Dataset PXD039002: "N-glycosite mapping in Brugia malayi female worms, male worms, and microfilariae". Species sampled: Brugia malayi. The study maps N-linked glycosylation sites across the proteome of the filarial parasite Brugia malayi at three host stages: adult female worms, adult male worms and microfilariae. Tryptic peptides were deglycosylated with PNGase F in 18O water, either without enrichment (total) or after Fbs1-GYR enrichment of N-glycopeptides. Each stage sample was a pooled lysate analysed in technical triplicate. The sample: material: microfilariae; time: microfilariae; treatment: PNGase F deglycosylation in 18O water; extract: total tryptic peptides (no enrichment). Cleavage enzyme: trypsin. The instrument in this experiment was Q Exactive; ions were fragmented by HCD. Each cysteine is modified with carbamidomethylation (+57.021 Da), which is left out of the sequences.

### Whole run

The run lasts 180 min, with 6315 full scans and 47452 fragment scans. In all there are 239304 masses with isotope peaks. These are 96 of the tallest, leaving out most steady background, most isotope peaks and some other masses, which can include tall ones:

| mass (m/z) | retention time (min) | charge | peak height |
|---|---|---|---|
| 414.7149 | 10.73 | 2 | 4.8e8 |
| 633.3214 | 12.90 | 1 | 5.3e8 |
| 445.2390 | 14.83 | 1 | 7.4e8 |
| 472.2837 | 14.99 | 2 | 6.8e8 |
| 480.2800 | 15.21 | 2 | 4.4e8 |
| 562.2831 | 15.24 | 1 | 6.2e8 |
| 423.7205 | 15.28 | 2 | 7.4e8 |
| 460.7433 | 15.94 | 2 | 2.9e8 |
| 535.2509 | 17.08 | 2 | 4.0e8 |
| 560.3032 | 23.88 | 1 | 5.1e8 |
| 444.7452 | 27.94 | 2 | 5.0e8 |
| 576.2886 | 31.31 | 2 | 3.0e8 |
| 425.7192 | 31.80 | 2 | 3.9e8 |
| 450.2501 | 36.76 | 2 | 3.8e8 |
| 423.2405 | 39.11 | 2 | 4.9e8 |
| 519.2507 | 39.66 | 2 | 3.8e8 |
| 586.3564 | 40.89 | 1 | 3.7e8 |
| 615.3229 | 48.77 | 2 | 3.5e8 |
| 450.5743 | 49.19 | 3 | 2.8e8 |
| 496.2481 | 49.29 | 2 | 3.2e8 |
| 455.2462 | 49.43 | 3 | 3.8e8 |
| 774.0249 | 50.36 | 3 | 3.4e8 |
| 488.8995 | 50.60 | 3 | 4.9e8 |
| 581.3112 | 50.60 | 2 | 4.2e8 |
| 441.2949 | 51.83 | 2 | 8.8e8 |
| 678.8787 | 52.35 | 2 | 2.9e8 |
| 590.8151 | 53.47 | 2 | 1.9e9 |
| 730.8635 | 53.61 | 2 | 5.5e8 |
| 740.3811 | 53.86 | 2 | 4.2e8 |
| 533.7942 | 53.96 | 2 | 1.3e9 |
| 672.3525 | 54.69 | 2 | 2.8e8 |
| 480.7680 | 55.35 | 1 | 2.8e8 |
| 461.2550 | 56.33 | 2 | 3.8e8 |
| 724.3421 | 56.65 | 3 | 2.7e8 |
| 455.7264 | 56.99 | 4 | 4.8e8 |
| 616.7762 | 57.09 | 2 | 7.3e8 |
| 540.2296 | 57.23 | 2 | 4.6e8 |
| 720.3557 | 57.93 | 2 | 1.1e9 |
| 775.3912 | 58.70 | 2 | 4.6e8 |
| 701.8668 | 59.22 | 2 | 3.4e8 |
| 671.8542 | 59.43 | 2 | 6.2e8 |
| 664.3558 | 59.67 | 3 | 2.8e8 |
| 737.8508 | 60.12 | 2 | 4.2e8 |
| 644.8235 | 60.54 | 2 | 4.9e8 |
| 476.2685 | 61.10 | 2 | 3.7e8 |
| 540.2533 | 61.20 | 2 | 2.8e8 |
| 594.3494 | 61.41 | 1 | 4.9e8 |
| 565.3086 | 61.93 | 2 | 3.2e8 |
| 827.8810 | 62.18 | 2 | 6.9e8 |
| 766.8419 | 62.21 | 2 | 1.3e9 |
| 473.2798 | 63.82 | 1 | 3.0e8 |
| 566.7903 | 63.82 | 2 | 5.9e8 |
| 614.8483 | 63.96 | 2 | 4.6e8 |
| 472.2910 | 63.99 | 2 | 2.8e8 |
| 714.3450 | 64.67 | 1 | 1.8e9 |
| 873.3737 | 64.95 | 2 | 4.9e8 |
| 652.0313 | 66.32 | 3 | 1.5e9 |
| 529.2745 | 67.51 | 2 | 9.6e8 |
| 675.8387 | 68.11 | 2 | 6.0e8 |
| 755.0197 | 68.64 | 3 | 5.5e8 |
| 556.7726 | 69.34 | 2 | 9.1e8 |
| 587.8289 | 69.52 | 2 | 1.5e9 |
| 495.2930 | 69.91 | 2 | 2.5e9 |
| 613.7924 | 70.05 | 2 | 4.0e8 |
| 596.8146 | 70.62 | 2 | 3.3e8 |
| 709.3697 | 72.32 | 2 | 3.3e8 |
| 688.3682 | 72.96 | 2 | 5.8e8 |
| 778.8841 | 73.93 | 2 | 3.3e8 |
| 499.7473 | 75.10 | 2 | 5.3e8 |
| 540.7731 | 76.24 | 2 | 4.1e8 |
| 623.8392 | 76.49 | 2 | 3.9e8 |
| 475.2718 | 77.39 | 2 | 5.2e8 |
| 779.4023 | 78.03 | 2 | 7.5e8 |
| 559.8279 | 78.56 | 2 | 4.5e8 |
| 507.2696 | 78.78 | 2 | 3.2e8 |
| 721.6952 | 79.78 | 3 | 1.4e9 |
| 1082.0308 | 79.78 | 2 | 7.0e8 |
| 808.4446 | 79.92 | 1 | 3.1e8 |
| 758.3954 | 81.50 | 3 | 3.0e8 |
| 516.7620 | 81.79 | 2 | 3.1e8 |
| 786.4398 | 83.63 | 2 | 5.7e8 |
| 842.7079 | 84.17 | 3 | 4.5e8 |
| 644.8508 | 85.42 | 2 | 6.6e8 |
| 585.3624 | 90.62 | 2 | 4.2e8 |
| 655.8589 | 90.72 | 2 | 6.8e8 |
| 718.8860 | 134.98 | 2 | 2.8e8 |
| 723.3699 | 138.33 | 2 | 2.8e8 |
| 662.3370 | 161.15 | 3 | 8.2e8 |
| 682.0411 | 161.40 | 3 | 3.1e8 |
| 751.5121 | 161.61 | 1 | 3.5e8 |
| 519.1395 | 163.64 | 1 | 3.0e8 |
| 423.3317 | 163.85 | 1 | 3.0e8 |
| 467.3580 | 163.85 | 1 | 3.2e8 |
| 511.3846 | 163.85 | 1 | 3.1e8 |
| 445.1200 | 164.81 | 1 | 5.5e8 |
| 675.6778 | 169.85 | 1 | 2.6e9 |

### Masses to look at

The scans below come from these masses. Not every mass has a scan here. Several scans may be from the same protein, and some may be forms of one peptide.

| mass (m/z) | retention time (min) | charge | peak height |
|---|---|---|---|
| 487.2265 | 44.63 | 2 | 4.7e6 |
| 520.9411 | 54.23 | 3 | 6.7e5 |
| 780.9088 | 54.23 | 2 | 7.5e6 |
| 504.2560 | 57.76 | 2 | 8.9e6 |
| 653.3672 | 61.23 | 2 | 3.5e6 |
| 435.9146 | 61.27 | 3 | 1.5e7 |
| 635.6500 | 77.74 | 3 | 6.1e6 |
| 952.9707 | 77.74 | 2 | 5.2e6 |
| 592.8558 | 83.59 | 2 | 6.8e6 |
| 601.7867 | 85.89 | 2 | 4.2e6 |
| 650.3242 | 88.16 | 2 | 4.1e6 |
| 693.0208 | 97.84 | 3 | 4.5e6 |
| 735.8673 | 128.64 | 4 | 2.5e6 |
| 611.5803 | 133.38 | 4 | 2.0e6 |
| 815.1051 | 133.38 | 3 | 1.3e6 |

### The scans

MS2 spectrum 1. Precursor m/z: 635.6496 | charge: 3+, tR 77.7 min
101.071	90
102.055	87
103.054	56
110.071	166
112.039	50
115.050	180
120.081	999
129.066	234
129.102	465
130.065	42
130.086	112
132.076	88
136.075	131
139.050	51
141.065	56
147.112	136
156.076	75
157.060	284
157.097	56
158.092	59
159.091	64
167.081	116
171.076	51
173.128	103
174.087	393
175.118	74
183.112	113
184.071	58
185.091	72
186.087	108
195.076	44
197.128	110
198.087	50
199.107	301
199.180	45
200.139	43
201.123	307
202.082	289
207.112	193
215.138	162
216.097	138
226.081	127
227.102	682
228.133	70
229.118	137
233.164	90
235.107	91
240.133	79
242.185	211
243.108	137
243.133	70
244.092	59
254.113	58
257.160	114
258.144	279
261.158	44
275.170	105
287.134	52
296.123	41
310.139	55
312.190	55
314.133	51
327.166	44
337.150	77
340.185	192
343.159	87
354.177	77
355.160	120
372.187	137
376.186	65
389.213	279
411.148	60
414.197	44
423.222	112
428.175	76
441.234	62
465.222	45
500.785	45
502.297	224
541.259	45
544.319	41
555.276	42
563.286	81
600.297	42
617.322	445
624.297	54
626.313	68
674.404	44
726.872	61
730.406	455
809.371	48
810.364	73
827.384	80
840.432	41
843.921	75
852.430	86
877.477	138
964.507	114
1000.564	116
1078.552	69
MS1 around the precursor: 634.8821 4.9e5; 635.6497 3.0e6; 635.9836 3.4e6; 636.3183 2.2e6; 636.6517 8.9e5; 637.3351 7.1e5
Best hit: NSPEITNANSFLDINQK, 0.99
Protein: Sulfide:quinone oxidoreductase, mitochondrial (Bm3157, A0A4E9F9M1)
Ion assignments: 101.07 [Q immonium] | 102.06 [E immonium] | 120.08 [F immonium] | 129.10 [y1-18] | 130.09 [y1-17] | 147.11 [y1] | 174.09 [a2] | 184.07 [b2-18] | 202.08 [b2] | 257.16 [y2-18] | 258.14 [y2-17] | 275.17 [y2] | 287.13 [int. TNA] | 296.12 [int. SPE-18] | 314.13 [int. SPE] | 340.19 [int. PEI] | 343.16 [int. DIN] | 372.19 [y3-17] | 376.19 [int. FLD] | 389.21 [y3] | 411.15 [b4-17] | 428.18 [b4] | 441.23 [int. PEIT] | 502.30 [y4] | 541.26 [b5] | 555.28 [int. PEITN] | 600.30 [y5-17] | 617.32 [y5] | 624.30 [b6-18] | 626.31 [int. PEITNA] | 730.41 [y6] | 809.37 [b8-18] | 810.36 [b8-17] | 827.38 [b8] | 843.92 [y15-17^2] | 852.43 [y15^2] | 877.48 [y7] | 964.51 [y8] | 1078.55 [y9]

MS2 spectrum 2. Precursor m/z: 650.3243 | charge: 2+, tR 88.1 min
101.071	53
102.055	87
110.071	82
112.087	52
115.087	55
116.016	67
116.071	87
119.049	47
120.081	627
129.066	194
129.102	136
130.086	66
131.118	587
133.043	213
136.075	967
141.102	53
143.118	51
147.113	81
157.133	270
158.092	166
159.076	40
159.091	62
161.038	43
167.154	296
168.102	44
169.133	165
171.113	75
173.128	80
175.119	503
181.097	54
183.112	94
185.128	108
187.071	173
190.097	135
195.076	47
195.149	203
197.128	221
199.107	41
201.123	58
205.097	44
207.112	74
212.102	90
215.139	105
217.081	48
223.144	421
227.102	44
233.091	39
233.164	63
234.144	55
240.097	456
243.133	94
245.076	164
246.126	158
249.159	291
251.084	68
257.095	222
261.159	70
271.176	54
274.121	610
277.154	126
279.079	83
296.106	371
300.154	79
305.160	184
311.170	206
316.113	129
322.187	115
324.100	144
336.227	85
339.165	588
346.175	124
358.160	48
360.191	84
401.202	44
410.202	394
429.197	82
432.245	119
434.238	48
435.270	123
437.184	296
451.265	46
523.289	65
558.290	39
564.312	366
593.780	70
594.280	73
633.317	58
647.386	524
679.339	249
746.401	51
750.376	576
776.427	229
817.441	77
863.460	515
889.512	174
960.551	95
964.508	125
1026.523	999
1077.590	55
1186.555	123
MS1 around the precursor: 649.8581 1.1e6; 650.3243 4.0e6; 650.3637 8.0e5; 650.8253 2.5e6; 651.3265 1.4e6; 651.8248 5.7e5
Best hit: ICYLADEIFR, 0.99
Protein: Sulfide:quinone oxidoreductase, mitochondrial (Bm3157, A0A4E9F9M1)
Ion assignments: 102.06 [E immonium] | 112.09 [R-17 immonium] | 120.08 [F immonium] | 133.04 [C(cam) immonium] | 136.08 [Y immonium] | 158.09 [y1-17] | 175.12 [y1] | 246.13 [a2] | 274.12 [b2] | 300.15 [int. LAD] | 305.16 [y2-17] | 316.11 [int. ADE] | 322.19 [y2] | 358.16 [int. DEI] | 429.20 [int. LADE] | 435.27 [y3] | 437.18 [b3] | 564.31 [y4] | 593.78 [y9^2] | 594.28 [y9^2+i] | 679.34 [y5] | 750.38 [y6] | 863.46 [y7] | 1026.52 [y8] | 1186.56 [y9]

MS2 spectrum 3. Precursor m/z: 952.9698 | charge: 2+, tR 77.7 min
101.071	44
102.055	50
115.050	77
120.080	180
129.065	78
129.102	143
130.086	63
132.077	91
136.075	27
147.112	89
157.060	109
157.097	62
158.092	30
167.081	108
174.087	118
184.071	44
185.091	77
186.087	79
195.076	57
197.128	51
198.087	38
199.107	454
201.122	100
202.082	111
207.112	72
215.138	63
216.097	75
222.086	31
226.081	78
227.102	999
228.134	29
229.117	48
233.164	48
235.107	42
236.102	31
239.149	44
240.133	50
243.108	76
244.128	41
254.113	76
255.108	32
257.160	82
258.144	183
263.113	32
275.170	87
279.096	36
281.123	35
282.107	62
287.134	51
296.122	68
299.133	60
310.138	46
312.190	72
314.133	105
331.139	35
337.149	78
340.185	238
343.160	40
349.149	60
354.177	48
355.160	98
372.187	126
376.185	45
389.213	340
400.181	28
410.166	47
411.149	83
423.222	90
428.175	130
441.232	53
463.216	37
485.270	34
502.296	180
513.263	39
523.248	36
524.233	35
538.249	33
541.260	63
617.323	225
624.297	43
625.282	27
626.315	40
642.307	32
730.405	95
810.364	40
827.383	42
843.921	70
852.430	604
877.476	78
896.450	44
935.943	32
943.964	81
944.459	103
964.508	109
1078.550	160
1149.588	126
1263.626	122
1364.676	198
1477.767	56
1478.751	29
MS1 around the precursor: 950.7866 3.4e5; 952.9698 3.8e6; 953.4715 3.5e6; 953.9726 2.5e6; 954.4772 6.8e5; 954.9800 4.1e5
The same neutral mass as scan 1, in a different charge state and at about the same time. The peaks in common include scan 1's y3, y4, y5, y6, y7, y8, y9 and y15^2.
Best hit: NSPEITNANSFLDINQK, 0.99
Protein: Sulfide:quinone oxidoreductase, mitochondrial (Bm3157, A0A4E9F9M1)
Ion assignments: 101.07 [Q immonium] | 102.06 [E immonium] | 120.08 [F immonium] | 129.10 [y1-18] | 130.09 [y1-17] | 147.11 [y1] | 157.10 [int. SP-28] | 158.09 [int. NA-28] | 167.08 [int. SP-18] | 174.09 [a2] | 184.07 [b2-18] | 185.09 [int. SP] | 186.09 [int. NA] | 197.13 [int. IT-18] | 198.09 [int. TN-18] | 199.11 [int. PE-28] | 201.12 [int. LD-28] | 202.08 [b2] | 207.11 [int. SF-28] | 215.14 [int. IT] | 216.10 [int. TN] | 227.10 [int. PE] | 228.13 [int. IN] | 229.12 [int. LD] | 235.11 [int. SF] | 243.11 [int. NQ] | 257.16 [y2-18] | 258.14 [y2-17] | 275.17 [y2] | 281.12 [b3-18] | 282.11 [b3-17] | 287.13 [int. TNA] | 296.12 [int. SPE-18] | 299.13 [b3] | 314.13 [int. SPE] | 331.14 [int. NSF-18] | 340.19 [int. PEI] | 343.16 [int. DIN] | 349.15 [int. NSF] | 372.19 [y3-17] | 376.19 [int. FLD] | 389.21 [y3] | 400.18 [a4] | 410.17 [b4-18] | 411.15 [b4-17] | 428.18 [b4] | 441.23 [int. PEIT] | 463.22 [int. SFLD] | 485.27 [y4-17] | 502.30 [y4] | 513.26 [a5] | 523.25 [b5-18] | 524.23 [b5-17] | 541.26 [b5] | 617.32 [y5] | 624.30 [b6-18] | 625.28 [b6-17] | 626.32 [int. PEITNA] | 642.31 [b6] | 730.41 [y6] | 810.36 [b8-17] | 827.38 [b8] | 843.92 [y15-17^2] | 852.43 [y15^2] | 877.48 [y7] | 943.96 [precursor-18^2] | 944.46 [precursor-17^2] | 964.51 [y8] | 1078.55 [y9] | 1149.59 [y10] | 1263.63 [y11] | 1364.68 [y12] | 1477.77 [y13]

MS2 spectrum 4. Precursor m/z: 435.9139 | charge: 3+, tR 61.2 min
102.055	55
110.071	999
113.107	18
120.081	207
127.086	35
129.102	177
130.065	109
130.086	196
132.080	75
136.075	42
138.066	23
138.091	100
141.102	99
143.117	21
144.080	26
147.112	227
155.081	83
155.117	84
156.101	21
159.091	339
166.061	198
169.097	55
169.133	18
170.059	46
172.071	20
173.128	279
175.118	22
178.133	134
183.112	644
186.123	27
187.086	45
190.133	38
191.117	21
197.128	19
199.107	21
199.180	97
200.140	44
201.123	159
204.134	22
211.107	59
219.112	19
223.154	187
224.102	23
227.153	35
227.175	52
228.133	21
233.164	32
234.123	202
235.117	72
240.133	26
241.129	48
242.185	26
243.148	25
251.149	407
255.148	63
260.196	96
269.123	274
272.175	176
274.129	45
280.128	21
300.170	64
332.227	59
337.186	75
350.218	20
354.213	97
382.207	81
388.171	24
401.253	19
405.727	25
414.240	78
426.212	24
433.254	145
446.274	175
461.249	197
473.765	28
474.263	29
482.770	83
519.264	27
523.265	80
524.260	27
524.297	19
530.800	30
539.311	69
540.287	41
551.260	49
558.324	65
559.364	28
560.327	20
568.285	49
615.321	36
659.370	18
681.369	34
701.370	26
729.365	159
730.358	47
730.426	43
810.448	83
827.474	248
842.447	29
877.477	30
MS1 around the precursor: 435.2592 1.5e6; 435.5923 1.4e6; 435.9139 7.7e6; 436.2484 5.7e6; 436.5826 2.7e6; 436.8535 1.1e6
Best hit: EVLHPGNIWIK, 0.99
Protein: Sulfide:quinone oxidoreductase, mitochondrial (Bm3157, A0A4E9F9M1)
Ion assignments: 102.06 [a1] | 110.07 [H immonium] | 129.10 [y1-18] | 130.09 [y1-17] | 147.11 [y1] | 159.09 [W immonium] | 201.12 [a2] | 211.11 [b2-18] | 240.13 [b4^2] | 242.19 [y2-18] | 260.20 [y2] | 269.12 [int. PGN] | 350.22 [int. VLH] | 382.21 [int. PGNI] | 405.73 [y7-17^2] | 414.24 [y7^2] | 446.27 [y3] | 461.25 [b4-18] | 482.77 [y8^2] | 530.80 [y9-17^2] | 539.31 [y9^2] | 568.29 [int. PGNIW] | 615.32 [b6-18] | 681.37 [int. PGNIWI] | 729.37 [b7-18] | 730.43 [y6] | 810.45 [y7-17] | 827.47 [y7] | 842.45 [b8-18]

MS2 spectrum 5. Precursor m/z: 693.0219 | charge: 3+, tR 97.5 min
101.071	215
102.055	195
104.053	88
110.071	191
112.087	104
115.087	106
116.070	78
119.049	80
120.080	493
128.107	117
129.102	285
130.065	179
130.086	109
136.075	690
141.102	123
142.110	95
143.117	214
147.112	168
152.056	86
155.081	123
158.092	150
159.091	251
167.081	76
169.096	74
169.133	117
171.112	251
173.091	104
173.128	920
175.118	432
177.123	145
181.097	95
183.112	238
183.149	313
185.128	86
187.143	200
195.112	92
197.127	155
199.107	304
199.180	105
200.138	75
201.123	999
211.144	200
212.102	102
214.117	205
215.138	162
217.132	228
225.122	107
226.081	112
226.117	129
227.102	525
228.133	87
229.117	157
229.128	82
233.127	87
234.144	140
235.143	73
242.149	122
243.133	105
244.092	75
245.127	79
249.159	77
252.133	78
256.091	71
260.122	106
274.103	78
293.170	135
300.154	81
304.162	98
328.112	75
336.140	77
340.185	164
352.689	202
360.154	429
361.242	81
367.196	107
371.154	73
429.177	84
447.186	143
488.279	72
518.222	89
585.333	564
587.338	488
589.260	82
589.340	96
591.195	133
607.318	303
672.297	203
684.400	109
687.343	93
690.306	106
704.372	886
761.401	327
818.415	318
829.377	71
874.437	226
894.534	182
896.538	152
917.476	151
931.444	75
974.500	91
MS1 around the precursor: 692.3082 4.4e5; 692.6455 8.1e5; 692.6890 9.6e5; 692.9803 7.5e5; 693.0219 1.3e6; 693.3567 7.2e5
Best hit: unknown

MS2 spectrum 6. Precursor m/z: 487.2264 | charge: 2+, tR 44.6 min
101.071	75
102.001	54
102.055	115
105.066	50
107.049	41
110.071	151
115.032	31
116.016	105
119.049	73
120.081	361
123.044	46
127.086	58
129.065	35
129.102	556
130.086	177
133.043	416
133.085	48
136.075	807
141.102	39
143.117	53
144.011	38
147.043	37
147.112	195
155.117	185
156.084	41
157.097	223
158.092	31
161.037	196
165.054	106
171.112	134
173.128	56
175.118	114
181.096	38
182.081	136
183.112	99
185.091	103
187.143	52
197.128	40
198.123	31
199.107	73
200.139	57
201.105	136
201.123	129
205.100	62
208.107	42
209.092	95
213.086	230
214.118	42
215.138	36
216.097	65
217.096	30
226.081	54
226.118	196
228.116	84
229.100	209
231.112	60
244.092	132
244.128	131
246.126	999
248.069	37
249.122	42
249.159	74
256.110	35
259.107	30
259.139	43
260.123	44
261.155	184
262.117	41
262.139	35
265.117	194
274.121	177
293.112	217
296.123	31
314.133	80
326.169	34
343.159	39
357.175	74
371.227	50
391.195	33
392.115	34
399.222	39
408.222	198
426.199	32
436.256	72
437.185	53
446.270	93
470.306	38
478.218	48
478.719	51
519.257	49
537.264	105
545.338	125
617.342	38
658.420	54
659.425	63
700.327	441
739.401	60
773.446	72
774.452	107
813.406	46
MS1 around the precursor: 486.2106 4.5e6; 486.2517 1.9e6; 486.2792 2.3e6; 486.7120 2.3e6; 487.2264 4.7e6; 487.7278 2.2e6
Best hit: CLYEFNK, 0.99
Protein: Sulfide:quinone oxidoreductase, mitochondrial (Bm3157, A0A4E9F9M1)
Ion assignments: 102.06 [E immonium] | 120.08 [F immonium] | 129.10 [y1-18] | 130.09 [y1-17] | 133.04 [a1] | 136.08 [Y immonium] | 147.11 [y1] | 244.13 [y2-17] | 246.13 [a2] | 256.11 [b2-18] | 261.16 [y2] | 274.12 [b2] | 391.20 [y3-17] | 408.22 [y3] | 437.19 [b3] | 478.22 [precursor-18^2] | 478.72 [precursor-18^2+i] | 519.26 [y4-18] | 537.26 [y4] | 700.33 [y5] | 813.41 [y6]
Another precursor seems to contribute: TPDIVAVTR (2+, m/z 486.28): 175.12 [y1] | 199.11 [b2] | 314.13 [b3] | 446.27 [y4] | 545.34 [y5] | 658.42 [y6] | 773.45 [y7]

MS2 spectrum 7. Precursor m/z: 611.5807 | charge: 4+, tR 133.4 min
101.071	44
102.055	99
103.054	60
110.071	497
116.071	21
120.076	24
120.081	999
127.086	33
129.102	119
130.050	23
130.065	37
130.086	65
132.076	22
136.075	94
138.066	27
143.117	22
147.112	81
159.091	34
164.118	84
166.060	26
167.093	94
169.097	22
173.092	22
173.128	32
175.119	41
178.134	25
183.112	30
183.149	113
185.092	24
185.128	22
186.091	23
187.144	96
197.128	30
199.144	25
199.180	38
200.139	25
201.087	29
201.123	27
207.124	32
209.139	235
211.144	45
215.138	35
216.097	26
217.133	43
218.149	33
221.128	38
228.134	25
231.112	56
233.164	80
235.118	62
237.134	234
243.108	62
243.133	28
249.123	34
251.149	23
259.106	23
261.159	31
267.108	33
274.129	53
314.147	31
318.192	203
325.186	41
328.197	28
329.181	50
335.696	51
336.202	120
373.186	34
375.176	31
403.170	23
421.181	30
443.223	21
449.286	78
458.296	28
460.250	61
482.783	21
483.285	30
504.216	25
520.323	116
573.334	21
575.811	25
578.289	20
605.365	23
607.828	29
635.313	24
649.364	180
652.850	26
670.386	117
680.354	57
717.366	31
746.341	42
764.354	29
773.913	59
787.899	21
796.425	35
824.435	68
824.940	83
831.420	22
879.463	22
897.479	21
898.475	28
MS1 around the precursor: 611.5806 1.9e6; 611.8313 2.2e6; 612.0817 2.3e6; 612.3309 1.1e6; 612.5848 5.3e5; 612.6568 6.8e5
Best hit: HVVLAEFTLEGPHETLPINQAK, 0.99
Protein: Sulfide:quinone oxidoreductase, mitochondrial (Bm3157, A0A4E9F9M1)
Ion assignments: 101.07 [Q immonium] | 102.06 [E immonium] | 110.07 [H immonium] | 120.08 [F immonium] | 129.10 [y1-18] | 130.09 [y1-17] | 147.11 [y1] | 173.09 [int. AE-28] | 183.15 [int. LP-28] | 185.13 [int. LA] | 187.14 [int. TL-28] | 197.13 [int. TL-18] | 199.14 [int. VV] | 200.14 [y2-18] | 201.09 [int. AE] | 201.12 [y2-17] | 207.12 [int. PH-28] | 209.14 [a2] | 211.14 [int. LP] | 215.14 [int. TL] | 218.15 [y2] | 221.13 [int. FT-28] | 228.13 [int. IN] | 231.11 [int. FT-18] | 235.12 [int. PH] | 237.13 [b2] | 243.11 [int. NQ] | 243.13 [int. LE] | 249.12 [int. FT] | 267.11 [int. HE] | 314.15 [int. NQA] | 318.19 [b3-18] | 325.19 [b6^2] | 328.20 [y3-18] | 329.18 [y3-17] | 335.70 [y6^2] | 336.20 [b3] | 421.18 [int. EGPH] | 443.22 [y4-17] | 449.29 [b4] | 460.25 [y4] | 520.32 [b5] | 573.33 [y5] | 575.81 [y10^2] | 578.29 [int. PHETL] | 649.36 [b6] | 652.85 [y12^2] | 670.39 [y6] | 717.37 [y13^2] | 773.91 [y14^2] | 796.43 [b7] | 824.44 [y15^2] | 824.94 [y15^2+i] | 879.46 [b8-18] | 897.48 [b8]

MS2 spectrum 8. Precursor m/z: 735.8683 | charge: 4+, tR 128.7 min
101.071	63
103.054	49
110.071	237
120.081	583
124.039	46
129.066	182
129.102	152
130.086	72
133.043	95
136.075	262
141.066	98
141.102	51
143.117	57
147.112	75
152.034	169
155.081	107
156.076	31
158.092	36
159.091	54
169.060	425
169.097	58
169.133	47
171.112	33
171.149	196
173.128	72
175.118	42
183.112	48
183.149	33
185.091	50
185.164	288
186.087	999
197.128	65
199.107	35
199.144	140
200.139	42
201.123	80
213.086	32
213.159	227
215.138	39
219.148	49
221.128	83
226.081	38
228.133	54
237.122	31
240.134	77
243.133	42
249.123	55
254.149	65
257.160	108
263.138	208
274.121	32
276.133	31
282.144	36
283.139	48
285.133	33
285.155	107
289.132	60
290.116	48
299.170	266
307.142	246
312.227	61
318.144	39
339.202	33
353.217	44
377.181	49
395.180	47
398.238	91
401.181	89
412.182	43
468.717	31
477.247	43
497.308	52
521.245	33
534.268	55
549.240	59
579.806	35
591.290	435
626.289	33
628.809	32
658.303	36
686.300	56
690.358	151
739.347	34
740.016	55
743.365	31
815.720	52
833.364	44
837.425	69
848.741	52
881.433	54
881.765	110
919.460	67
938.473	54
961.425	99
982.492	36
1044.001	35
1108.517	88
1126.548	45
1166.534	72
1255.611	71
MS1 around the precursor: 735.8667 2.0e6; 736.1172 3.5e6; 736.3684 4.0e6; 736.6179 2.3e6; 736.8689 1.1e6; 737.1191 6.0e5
Best hit: GQIVVIDPANEHHFQPGYTFVGGGLCK, 0.99
Protein: Sulfide:quinone oxidoreductase, mitochondrial (Bm3157, A0A4E9F9M1)
Ion assignments: 101.07 [Q immonium] | 110.07 [H immonium] | 120.08 [F immonium] | 129.10 [y1-18] | 130.09 [y1-17] | 133.04 [C(cam) immonium] | 136.08 [Y immonium] | 141.10 [int. PA-28] | 143.12 [int. GL-28] | 147.11 [y1] | 155.08 [int. PG] | 158.09 [a2] | 169.06 [b2-17] | 169.10 [int. PA] | 171.11 [int. GL] | 171.15 [int. VV-28] | 185.09 [int. DP-28] | 185.16 [int. IV-28] | 186.09 [b2] | 199.14 [int. VV] | 213.09 [int. DP] | 213.16 [int. IV] | 221.13 [int. TF-28] | 228.13 [int. GGL] | 249.12 [int. TF] | 274.12 [int. LC] | 276.13 [int. FQ] | 282.14 [b3-17] | 283.14 [int. PAN] | 285.13 [int. HF] | 285.16 [int. GGGL] | 289.13 [y2-18] | 290.12 [y2-17] | 299.17 [b3] | 307.14 [y2] | 312.23 [int. IVV] | 318.14 [int. PGY] | 398.24 [b4] | 412.18 [int. YTF] | 477.25 [y4] | 497.31 [b5] | 534.27 [y5] | 549.24 [int. PANEH] | 591.29 [y6] | 628.81 [b12-17^2] | 686.30 [int. PANEHH] | 690.36 [y7] | 739.35 [y20^3] | 837.43 [y8] | 881.43 [y24^3] | 881.77 [y24^3+i] | 938.47 [y9] | 1044.00 [b19-17^2] | 1108.52 [y20^2] | 1255.61 [y12]

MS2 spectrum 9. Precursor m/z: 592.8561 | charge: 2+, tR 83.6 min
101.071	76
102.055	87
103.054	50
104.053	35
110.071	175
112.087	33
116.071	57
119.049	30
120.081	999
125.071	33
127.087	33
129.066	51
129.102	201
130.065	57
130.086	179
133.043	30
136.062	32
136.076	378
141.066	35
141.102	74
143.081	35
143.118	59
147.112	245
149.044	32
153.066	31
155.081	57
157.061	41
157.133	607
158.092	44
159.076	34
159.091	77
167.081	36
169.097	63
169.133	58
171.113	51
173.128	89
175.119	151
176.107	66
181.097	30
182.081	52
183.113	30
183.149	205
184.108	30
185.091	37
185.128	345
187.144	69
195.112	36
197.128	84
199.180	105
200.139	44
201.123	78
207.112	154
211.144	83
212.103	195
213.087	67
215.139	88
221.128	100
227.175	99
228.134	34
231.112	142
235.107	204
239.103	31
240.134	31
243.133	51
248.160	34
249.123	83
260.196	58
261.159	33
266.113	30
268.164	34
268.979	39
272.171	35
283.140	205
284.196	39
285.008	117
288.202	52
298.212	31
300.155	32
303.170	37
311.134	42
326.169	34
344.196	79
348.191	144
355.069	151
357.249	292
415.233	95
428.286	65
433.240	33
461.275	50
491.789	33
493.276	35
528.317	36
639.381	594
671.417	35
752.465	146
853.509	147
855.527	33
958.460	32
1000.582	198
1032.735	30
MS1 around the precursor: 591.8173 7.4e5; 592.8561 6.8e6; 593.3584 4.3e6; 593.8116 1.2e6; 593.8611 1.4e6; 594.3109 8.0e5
Best hit: AIFTLPNAPIK, 0.99
Protein: Sulfide:quinone oxidoreductase, mitochondrial (Bm3157, A0A4E9F9M1)
Ion assignments: 120.08 [F immonium] | 129.10 [y1-18] | 130.09 [y1-17] | 141.10 [int. AP-28] | 147.11 [y1] | 157.13 [a2] | 169.10 [int. AP] | 183.15 [int. LP-28] | 184.11 [int. PN-28] | 185.13 [b2] | 187.14 [int. TL-28] | 197.13 [int. TL-18] | 211.14 [int. LP] | 212.10 [int. PN] | 215.14 [int. TL] | 221.13 [int. FT-28] | 231.11 [int. FT-18] | 249.12 [int. FT] | 260.20 [y2] | 261.16 [int. IF] | 283.14 [int. PNA] | 357.25 [y3] | 415.23 [b4-18] | 428.29 [y4] | 433.24 [b4] | 491.79 [y9-18^2] | 493.28 [int. PNAPI] | 528.32 [b5-18] | 639.38 [y6] | 752.47 [y7] | 853.51 [y8] | 1000.58 [y9]

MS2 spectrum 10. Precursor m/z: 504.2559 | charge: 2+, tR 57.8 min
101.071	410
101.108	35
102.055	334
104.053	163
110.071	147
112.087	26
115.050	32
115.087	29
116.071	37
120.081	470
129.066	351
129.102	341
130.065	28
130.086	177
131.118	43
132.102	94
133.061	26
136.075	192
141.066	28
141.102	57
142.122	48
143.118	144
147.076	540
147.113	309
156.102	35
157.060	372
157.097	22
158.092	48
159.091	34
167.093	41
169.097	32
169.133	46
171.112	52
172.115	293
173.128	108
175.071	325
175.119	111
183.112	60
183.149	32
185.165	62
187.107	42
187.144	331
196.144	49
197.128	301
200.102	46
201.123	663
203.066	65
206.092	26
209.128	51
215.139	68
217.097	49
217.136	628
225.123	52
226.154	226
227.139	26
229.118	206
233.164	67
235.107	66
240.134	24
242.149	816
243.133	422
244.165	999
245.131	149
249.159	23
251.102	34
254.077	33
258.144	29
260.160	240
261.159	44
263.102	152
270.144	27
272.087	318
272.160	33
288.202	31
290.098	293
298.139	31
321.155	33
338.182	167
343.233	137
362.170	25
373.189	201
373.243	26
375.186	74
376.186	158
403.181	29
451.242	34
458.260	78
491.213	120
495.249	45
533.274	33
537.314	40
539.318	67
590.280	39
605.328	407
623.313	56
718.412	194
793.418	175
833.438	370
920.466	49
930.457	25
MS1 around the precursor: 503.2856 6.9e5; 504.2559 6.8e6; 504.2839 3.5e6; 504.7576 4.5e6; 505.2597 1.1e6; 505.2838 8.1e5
Best hit: SSDIFDVPK, 0.99
Protein: Sulfide:quinone oxidoreductase, mitochondrial (Bm3157, A0A4E9F9M1)
Ion assignments: 101.11 [K immonium] | 120.08 [F immonium] | 129.10 [y1-18] | 130.09 [y1-17] | 147.08 [a2] | 147.11 [y1] | 157.06 [b2-18] | 175.07 [b2] | 226.15 [y2-18] | 227.14 [y2-17] | 244.17 [y2] | 272.09 [b3-18] | 290.10 [b3] | 343.23 [y3] | 362.17 [int. FDV] | 375.19 [a4] | 376.19 [int. DIF] | 403.18 [b4] | 458.26 [y4] | 491.21 [int. DIFD] | 495.25 [precursor-18^2] | 605.33 [y5] | 718.41 [y6] | 833.44 [y7] | 920.47 [y8]

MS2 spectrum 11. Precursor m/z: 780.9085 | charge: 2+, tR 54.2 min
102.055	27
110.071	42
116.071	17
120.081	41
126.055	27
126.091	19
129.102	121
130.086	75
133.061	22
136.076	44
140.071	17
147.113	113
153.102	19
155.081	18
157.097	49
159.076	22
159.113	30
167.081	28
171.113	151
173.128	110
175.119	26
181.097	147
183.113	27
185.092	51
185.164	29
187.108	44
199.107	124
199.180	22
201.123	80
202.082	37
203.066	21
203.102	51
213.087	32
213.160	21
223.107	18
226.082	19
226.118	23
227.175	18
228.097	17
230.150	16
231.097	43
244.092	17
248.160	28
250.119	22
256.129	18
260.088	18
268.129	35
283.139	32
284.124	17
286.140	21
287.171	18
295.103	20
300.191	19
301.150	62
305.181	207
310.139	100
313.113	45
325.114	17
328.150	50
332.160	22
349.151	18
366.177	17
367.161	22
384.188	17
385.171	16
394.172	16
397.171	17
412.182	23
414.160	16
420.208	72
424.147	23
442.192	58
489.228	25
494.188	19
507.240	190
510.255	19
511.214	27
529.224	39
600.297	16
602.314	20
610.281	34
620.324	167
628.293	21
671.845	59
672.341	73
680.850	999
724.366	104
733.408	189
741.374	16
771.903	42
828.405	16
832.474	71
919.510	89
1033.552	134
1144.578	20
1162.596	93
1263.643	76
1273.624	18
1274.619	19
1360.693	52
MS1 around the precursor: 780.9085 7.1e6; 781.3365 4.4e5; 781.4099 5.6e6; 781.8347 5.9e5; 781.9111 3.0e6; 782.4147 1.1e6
Best hit: ISPTENSVILSDGTK, 0.99
Protein: Sulfide:quinone oxidoreductase, mitochondrial (Bm3157, A0A4E9F9M1)
Ion assignments: 102.06 [E immonium] | 129.10 [y1-18] | 130.09 [y1-17] | 147.11 [y1] | 157.10 [int. SP-28] | 159.08 [int. GT] | 159.11 [int. SV-28] | 167.08 [int. SP-18] | 171.11 [int. PT-28] | 173.13 [a2] | 181.10 [int. PT-18] | 183.11 [b2-18] | 185.09 [int. SP] | 185.16 [int. VI-28] | 187.11 [int. SV] | 199.11 [int. PT] | 199.18 [int. IL-28] | 201.12 [b2] | 202.08 [int. NS] | 203.07 [int. SD] | 203.10 [int. TE-28] | 213.09 [int. TE-18] | 213.16 [int. VI] | 226.08 [int. EN-18] | 227.18 [int. IL] | 230.15 [y2-18] | 231.10 [int. TE] | 244.09 [int. EN] | 248.16 [y2] | 260.09 [int. SDG] | 268.13 [int. SPT-18] | 283.14 [int. NSV-18] | 286.14 [int. SPT] | 287.17 [y3-18] | 300.19 [int. SVI] | 301.15 [int. NSV] | 305.18 [y3] | 310.14 [int. PTE-18] | 328.15 [int. PTE] | 420.21 [y4] | 442.19 [int. PTEN] | 489.23 [y5-18] | 507.24 [y5] | 510.26 [b5-18] | 529.22 [int. PTENS] | 602.31 [y6-18] | 620.32 [y6] | 628.29 [int. PTENSV] | 671.85 [y13-18^2] | 672.34 [y13-17^2] | 680.85 [y13^2] | 724.37 [y14^2] | 733.41 [y7] | 771.90 [precursor-18^2] | 828.41 [b8] | 832.47 [y8] | 919.51 [y9] | 1033.55 [y10] | 1144.58 [y11-18] | 1162.60 [y11] | 1263.64 [y12] | 1360.69 [y13]

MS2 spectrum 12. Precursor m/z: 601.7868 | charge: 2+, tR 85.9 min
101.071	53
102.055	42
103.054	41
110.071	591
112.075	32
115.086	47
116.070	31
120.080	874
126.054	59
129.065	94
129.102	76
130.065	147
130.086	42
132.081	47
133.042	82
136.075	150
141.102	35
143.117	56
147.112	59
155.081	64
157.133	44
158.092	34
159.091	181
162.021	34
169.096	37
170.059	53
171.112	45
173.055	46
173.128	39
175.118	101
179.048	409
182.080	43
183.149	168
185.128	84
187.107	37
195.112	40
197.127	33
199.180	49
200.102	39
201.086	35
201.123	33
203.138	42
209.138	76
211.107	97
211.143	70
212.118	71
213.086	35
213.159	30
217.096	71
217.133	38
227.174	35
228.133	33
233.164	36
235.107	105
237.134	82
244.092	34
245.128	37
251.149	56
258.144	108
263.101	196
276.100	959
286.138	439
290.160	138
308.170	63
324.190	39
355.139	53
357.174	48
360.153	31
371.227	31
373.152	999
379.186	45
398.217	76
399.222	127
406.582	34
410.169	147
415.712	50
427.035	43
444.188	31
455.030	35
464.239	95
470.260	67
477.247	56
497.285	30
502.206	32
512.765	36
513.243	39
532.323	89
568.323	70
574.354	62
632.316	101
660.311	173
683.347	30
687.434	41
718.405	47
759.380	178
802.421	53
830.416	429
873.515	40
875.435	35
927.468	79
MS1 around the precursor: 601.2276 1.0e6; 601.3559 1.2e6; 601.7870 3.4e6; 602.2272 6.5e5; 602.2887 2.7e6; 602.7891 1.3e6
Best hit: FDFIHVAPPC, 0.99
Protein: Sulfide:quinone oxidoreductase, mitochondrial (Bm3157, A0A4E9F9M1)
Ion assignments: 110.07 [H immonium] | 120.08 [F immonium] | 133.04 [C(cam) immonium] | 141.10 [int. AP-28] | 143.12 [int. VA-28] | 169.10 [int. AP] | 171.11 [int. VA] | 179.05 [y1] | 195.11 [int. PP] | 209.14 [int. HV-28] | 235.11 [a2] | 237.13 [int. HV] | 251.15 [int. IH] | 263.10 [b2] | 276.10 [y2] | 308.17 [int. HVA] | 355.14 [y3-18] | 373.15 [y3] | 398.22 [int. FIH] | 410.17 [b3] | 415.71 [b7^2] | 444.19 [y4] | 464.24 [b8^2] | 497.29 [int. FIHV] | 512.77 [b9^2] | 513.24 [int. DFIH] | 632.32 [a5] | 660.31 [b5] | 759.38 [b6] | 802.42 [a7] | 830.42 [b7] | 927.47 [b8]

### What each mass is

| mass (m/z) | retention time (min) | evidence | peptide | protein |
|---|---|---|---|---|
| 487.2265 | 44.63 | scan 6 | CLYEFNK | Sulfide:quinone oxidoreductase, mitochondrial (A0A4E9F9M1) |
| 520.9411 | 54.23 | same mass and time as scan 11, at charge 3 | ISPTENSVILSDGTK | Sulfide:quinone oxidoreductase, mitochondrial (A0A4E9F9M1) |
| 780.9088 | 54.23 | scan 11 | ISPTENSVILSDGTK | Sulfide:quinone oxidoreductase, mitochondrial (A0A4E9F9M1) |
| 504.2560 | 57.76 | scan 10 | SSDIFDVPK | Sulfide:quinone oxidoreductase, mitochondrial (A0A4E9F9M1) |
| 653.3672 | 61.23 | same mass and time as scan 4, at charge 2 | EVLHPGNIWIK | Sulfide:quinone oxidoreductase, mitochondrial (A0A4E9F9M1) |
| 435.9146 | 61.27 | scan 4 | EVLHPGNIWIK | Sulfide:quinone oxidoreductase, mitochondrial (A0A4E9F9M1) |
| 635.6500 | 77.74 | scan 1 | NSPEITNANSFLDINQK | Sulfide:quinone oxidoreductase, mitochondrial (A0A4E9F9M1) |
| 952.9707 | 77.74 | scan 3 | NSPEITNANSFLDINQK | Sulfide:quinone oxidoreductase, mitochondrial (A0A4E9F9M1) |
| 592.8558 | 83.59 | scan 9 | AIFTLPNAPIK | Sulfide:quinone oxidoreductase, mitochondrial (A0A4E9F9M1) |
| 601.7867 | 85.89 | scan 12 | FDFIHVAPPC | Sulfide:quinone oxidoreductase, mitochondrial (A0A4E9F9M1) |
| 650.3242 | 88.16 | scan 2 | ICYLADEIFR | Sulfide:quinone oxidoreductase, mitochondrial (A0A4E9F9M1) |
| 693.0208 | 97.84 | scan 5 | unassigned | - |
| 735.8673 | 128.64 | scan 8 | GQIVVIDPANEHHFQPGYTFVGGGLCK | Sulfide:quinone oxidoreductase, mitochondrial (A0A4E9F9M1) |
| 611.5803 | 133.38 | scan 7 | HVVLAEFTLEGPHETLPINQAK | Sulfide:quinone oxidoreductase, mitochondrial (A0A4E9F9M1) |
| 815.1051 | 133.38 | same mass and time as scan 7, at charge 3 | HVVLAEFTLEGPHETLPINQAK | Sulfide:quinone oxidoreductase, mitochondrial (A0A4E9F9M1) |

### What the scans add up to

- Scans 1, 2, 3, 4, 6, 7, 8, 9, 10, 11 and 12: 10 peptides of Sulfide:quinone oxidoreductase, mitochondrial (Bm3157, A0A4E9F9M1). These scans cover residues 38-64, 74-84, 90-104, 150-156, 159-169, 177-186, 202-210, 262-271, 279-295 and 361-382 of its 425 residues.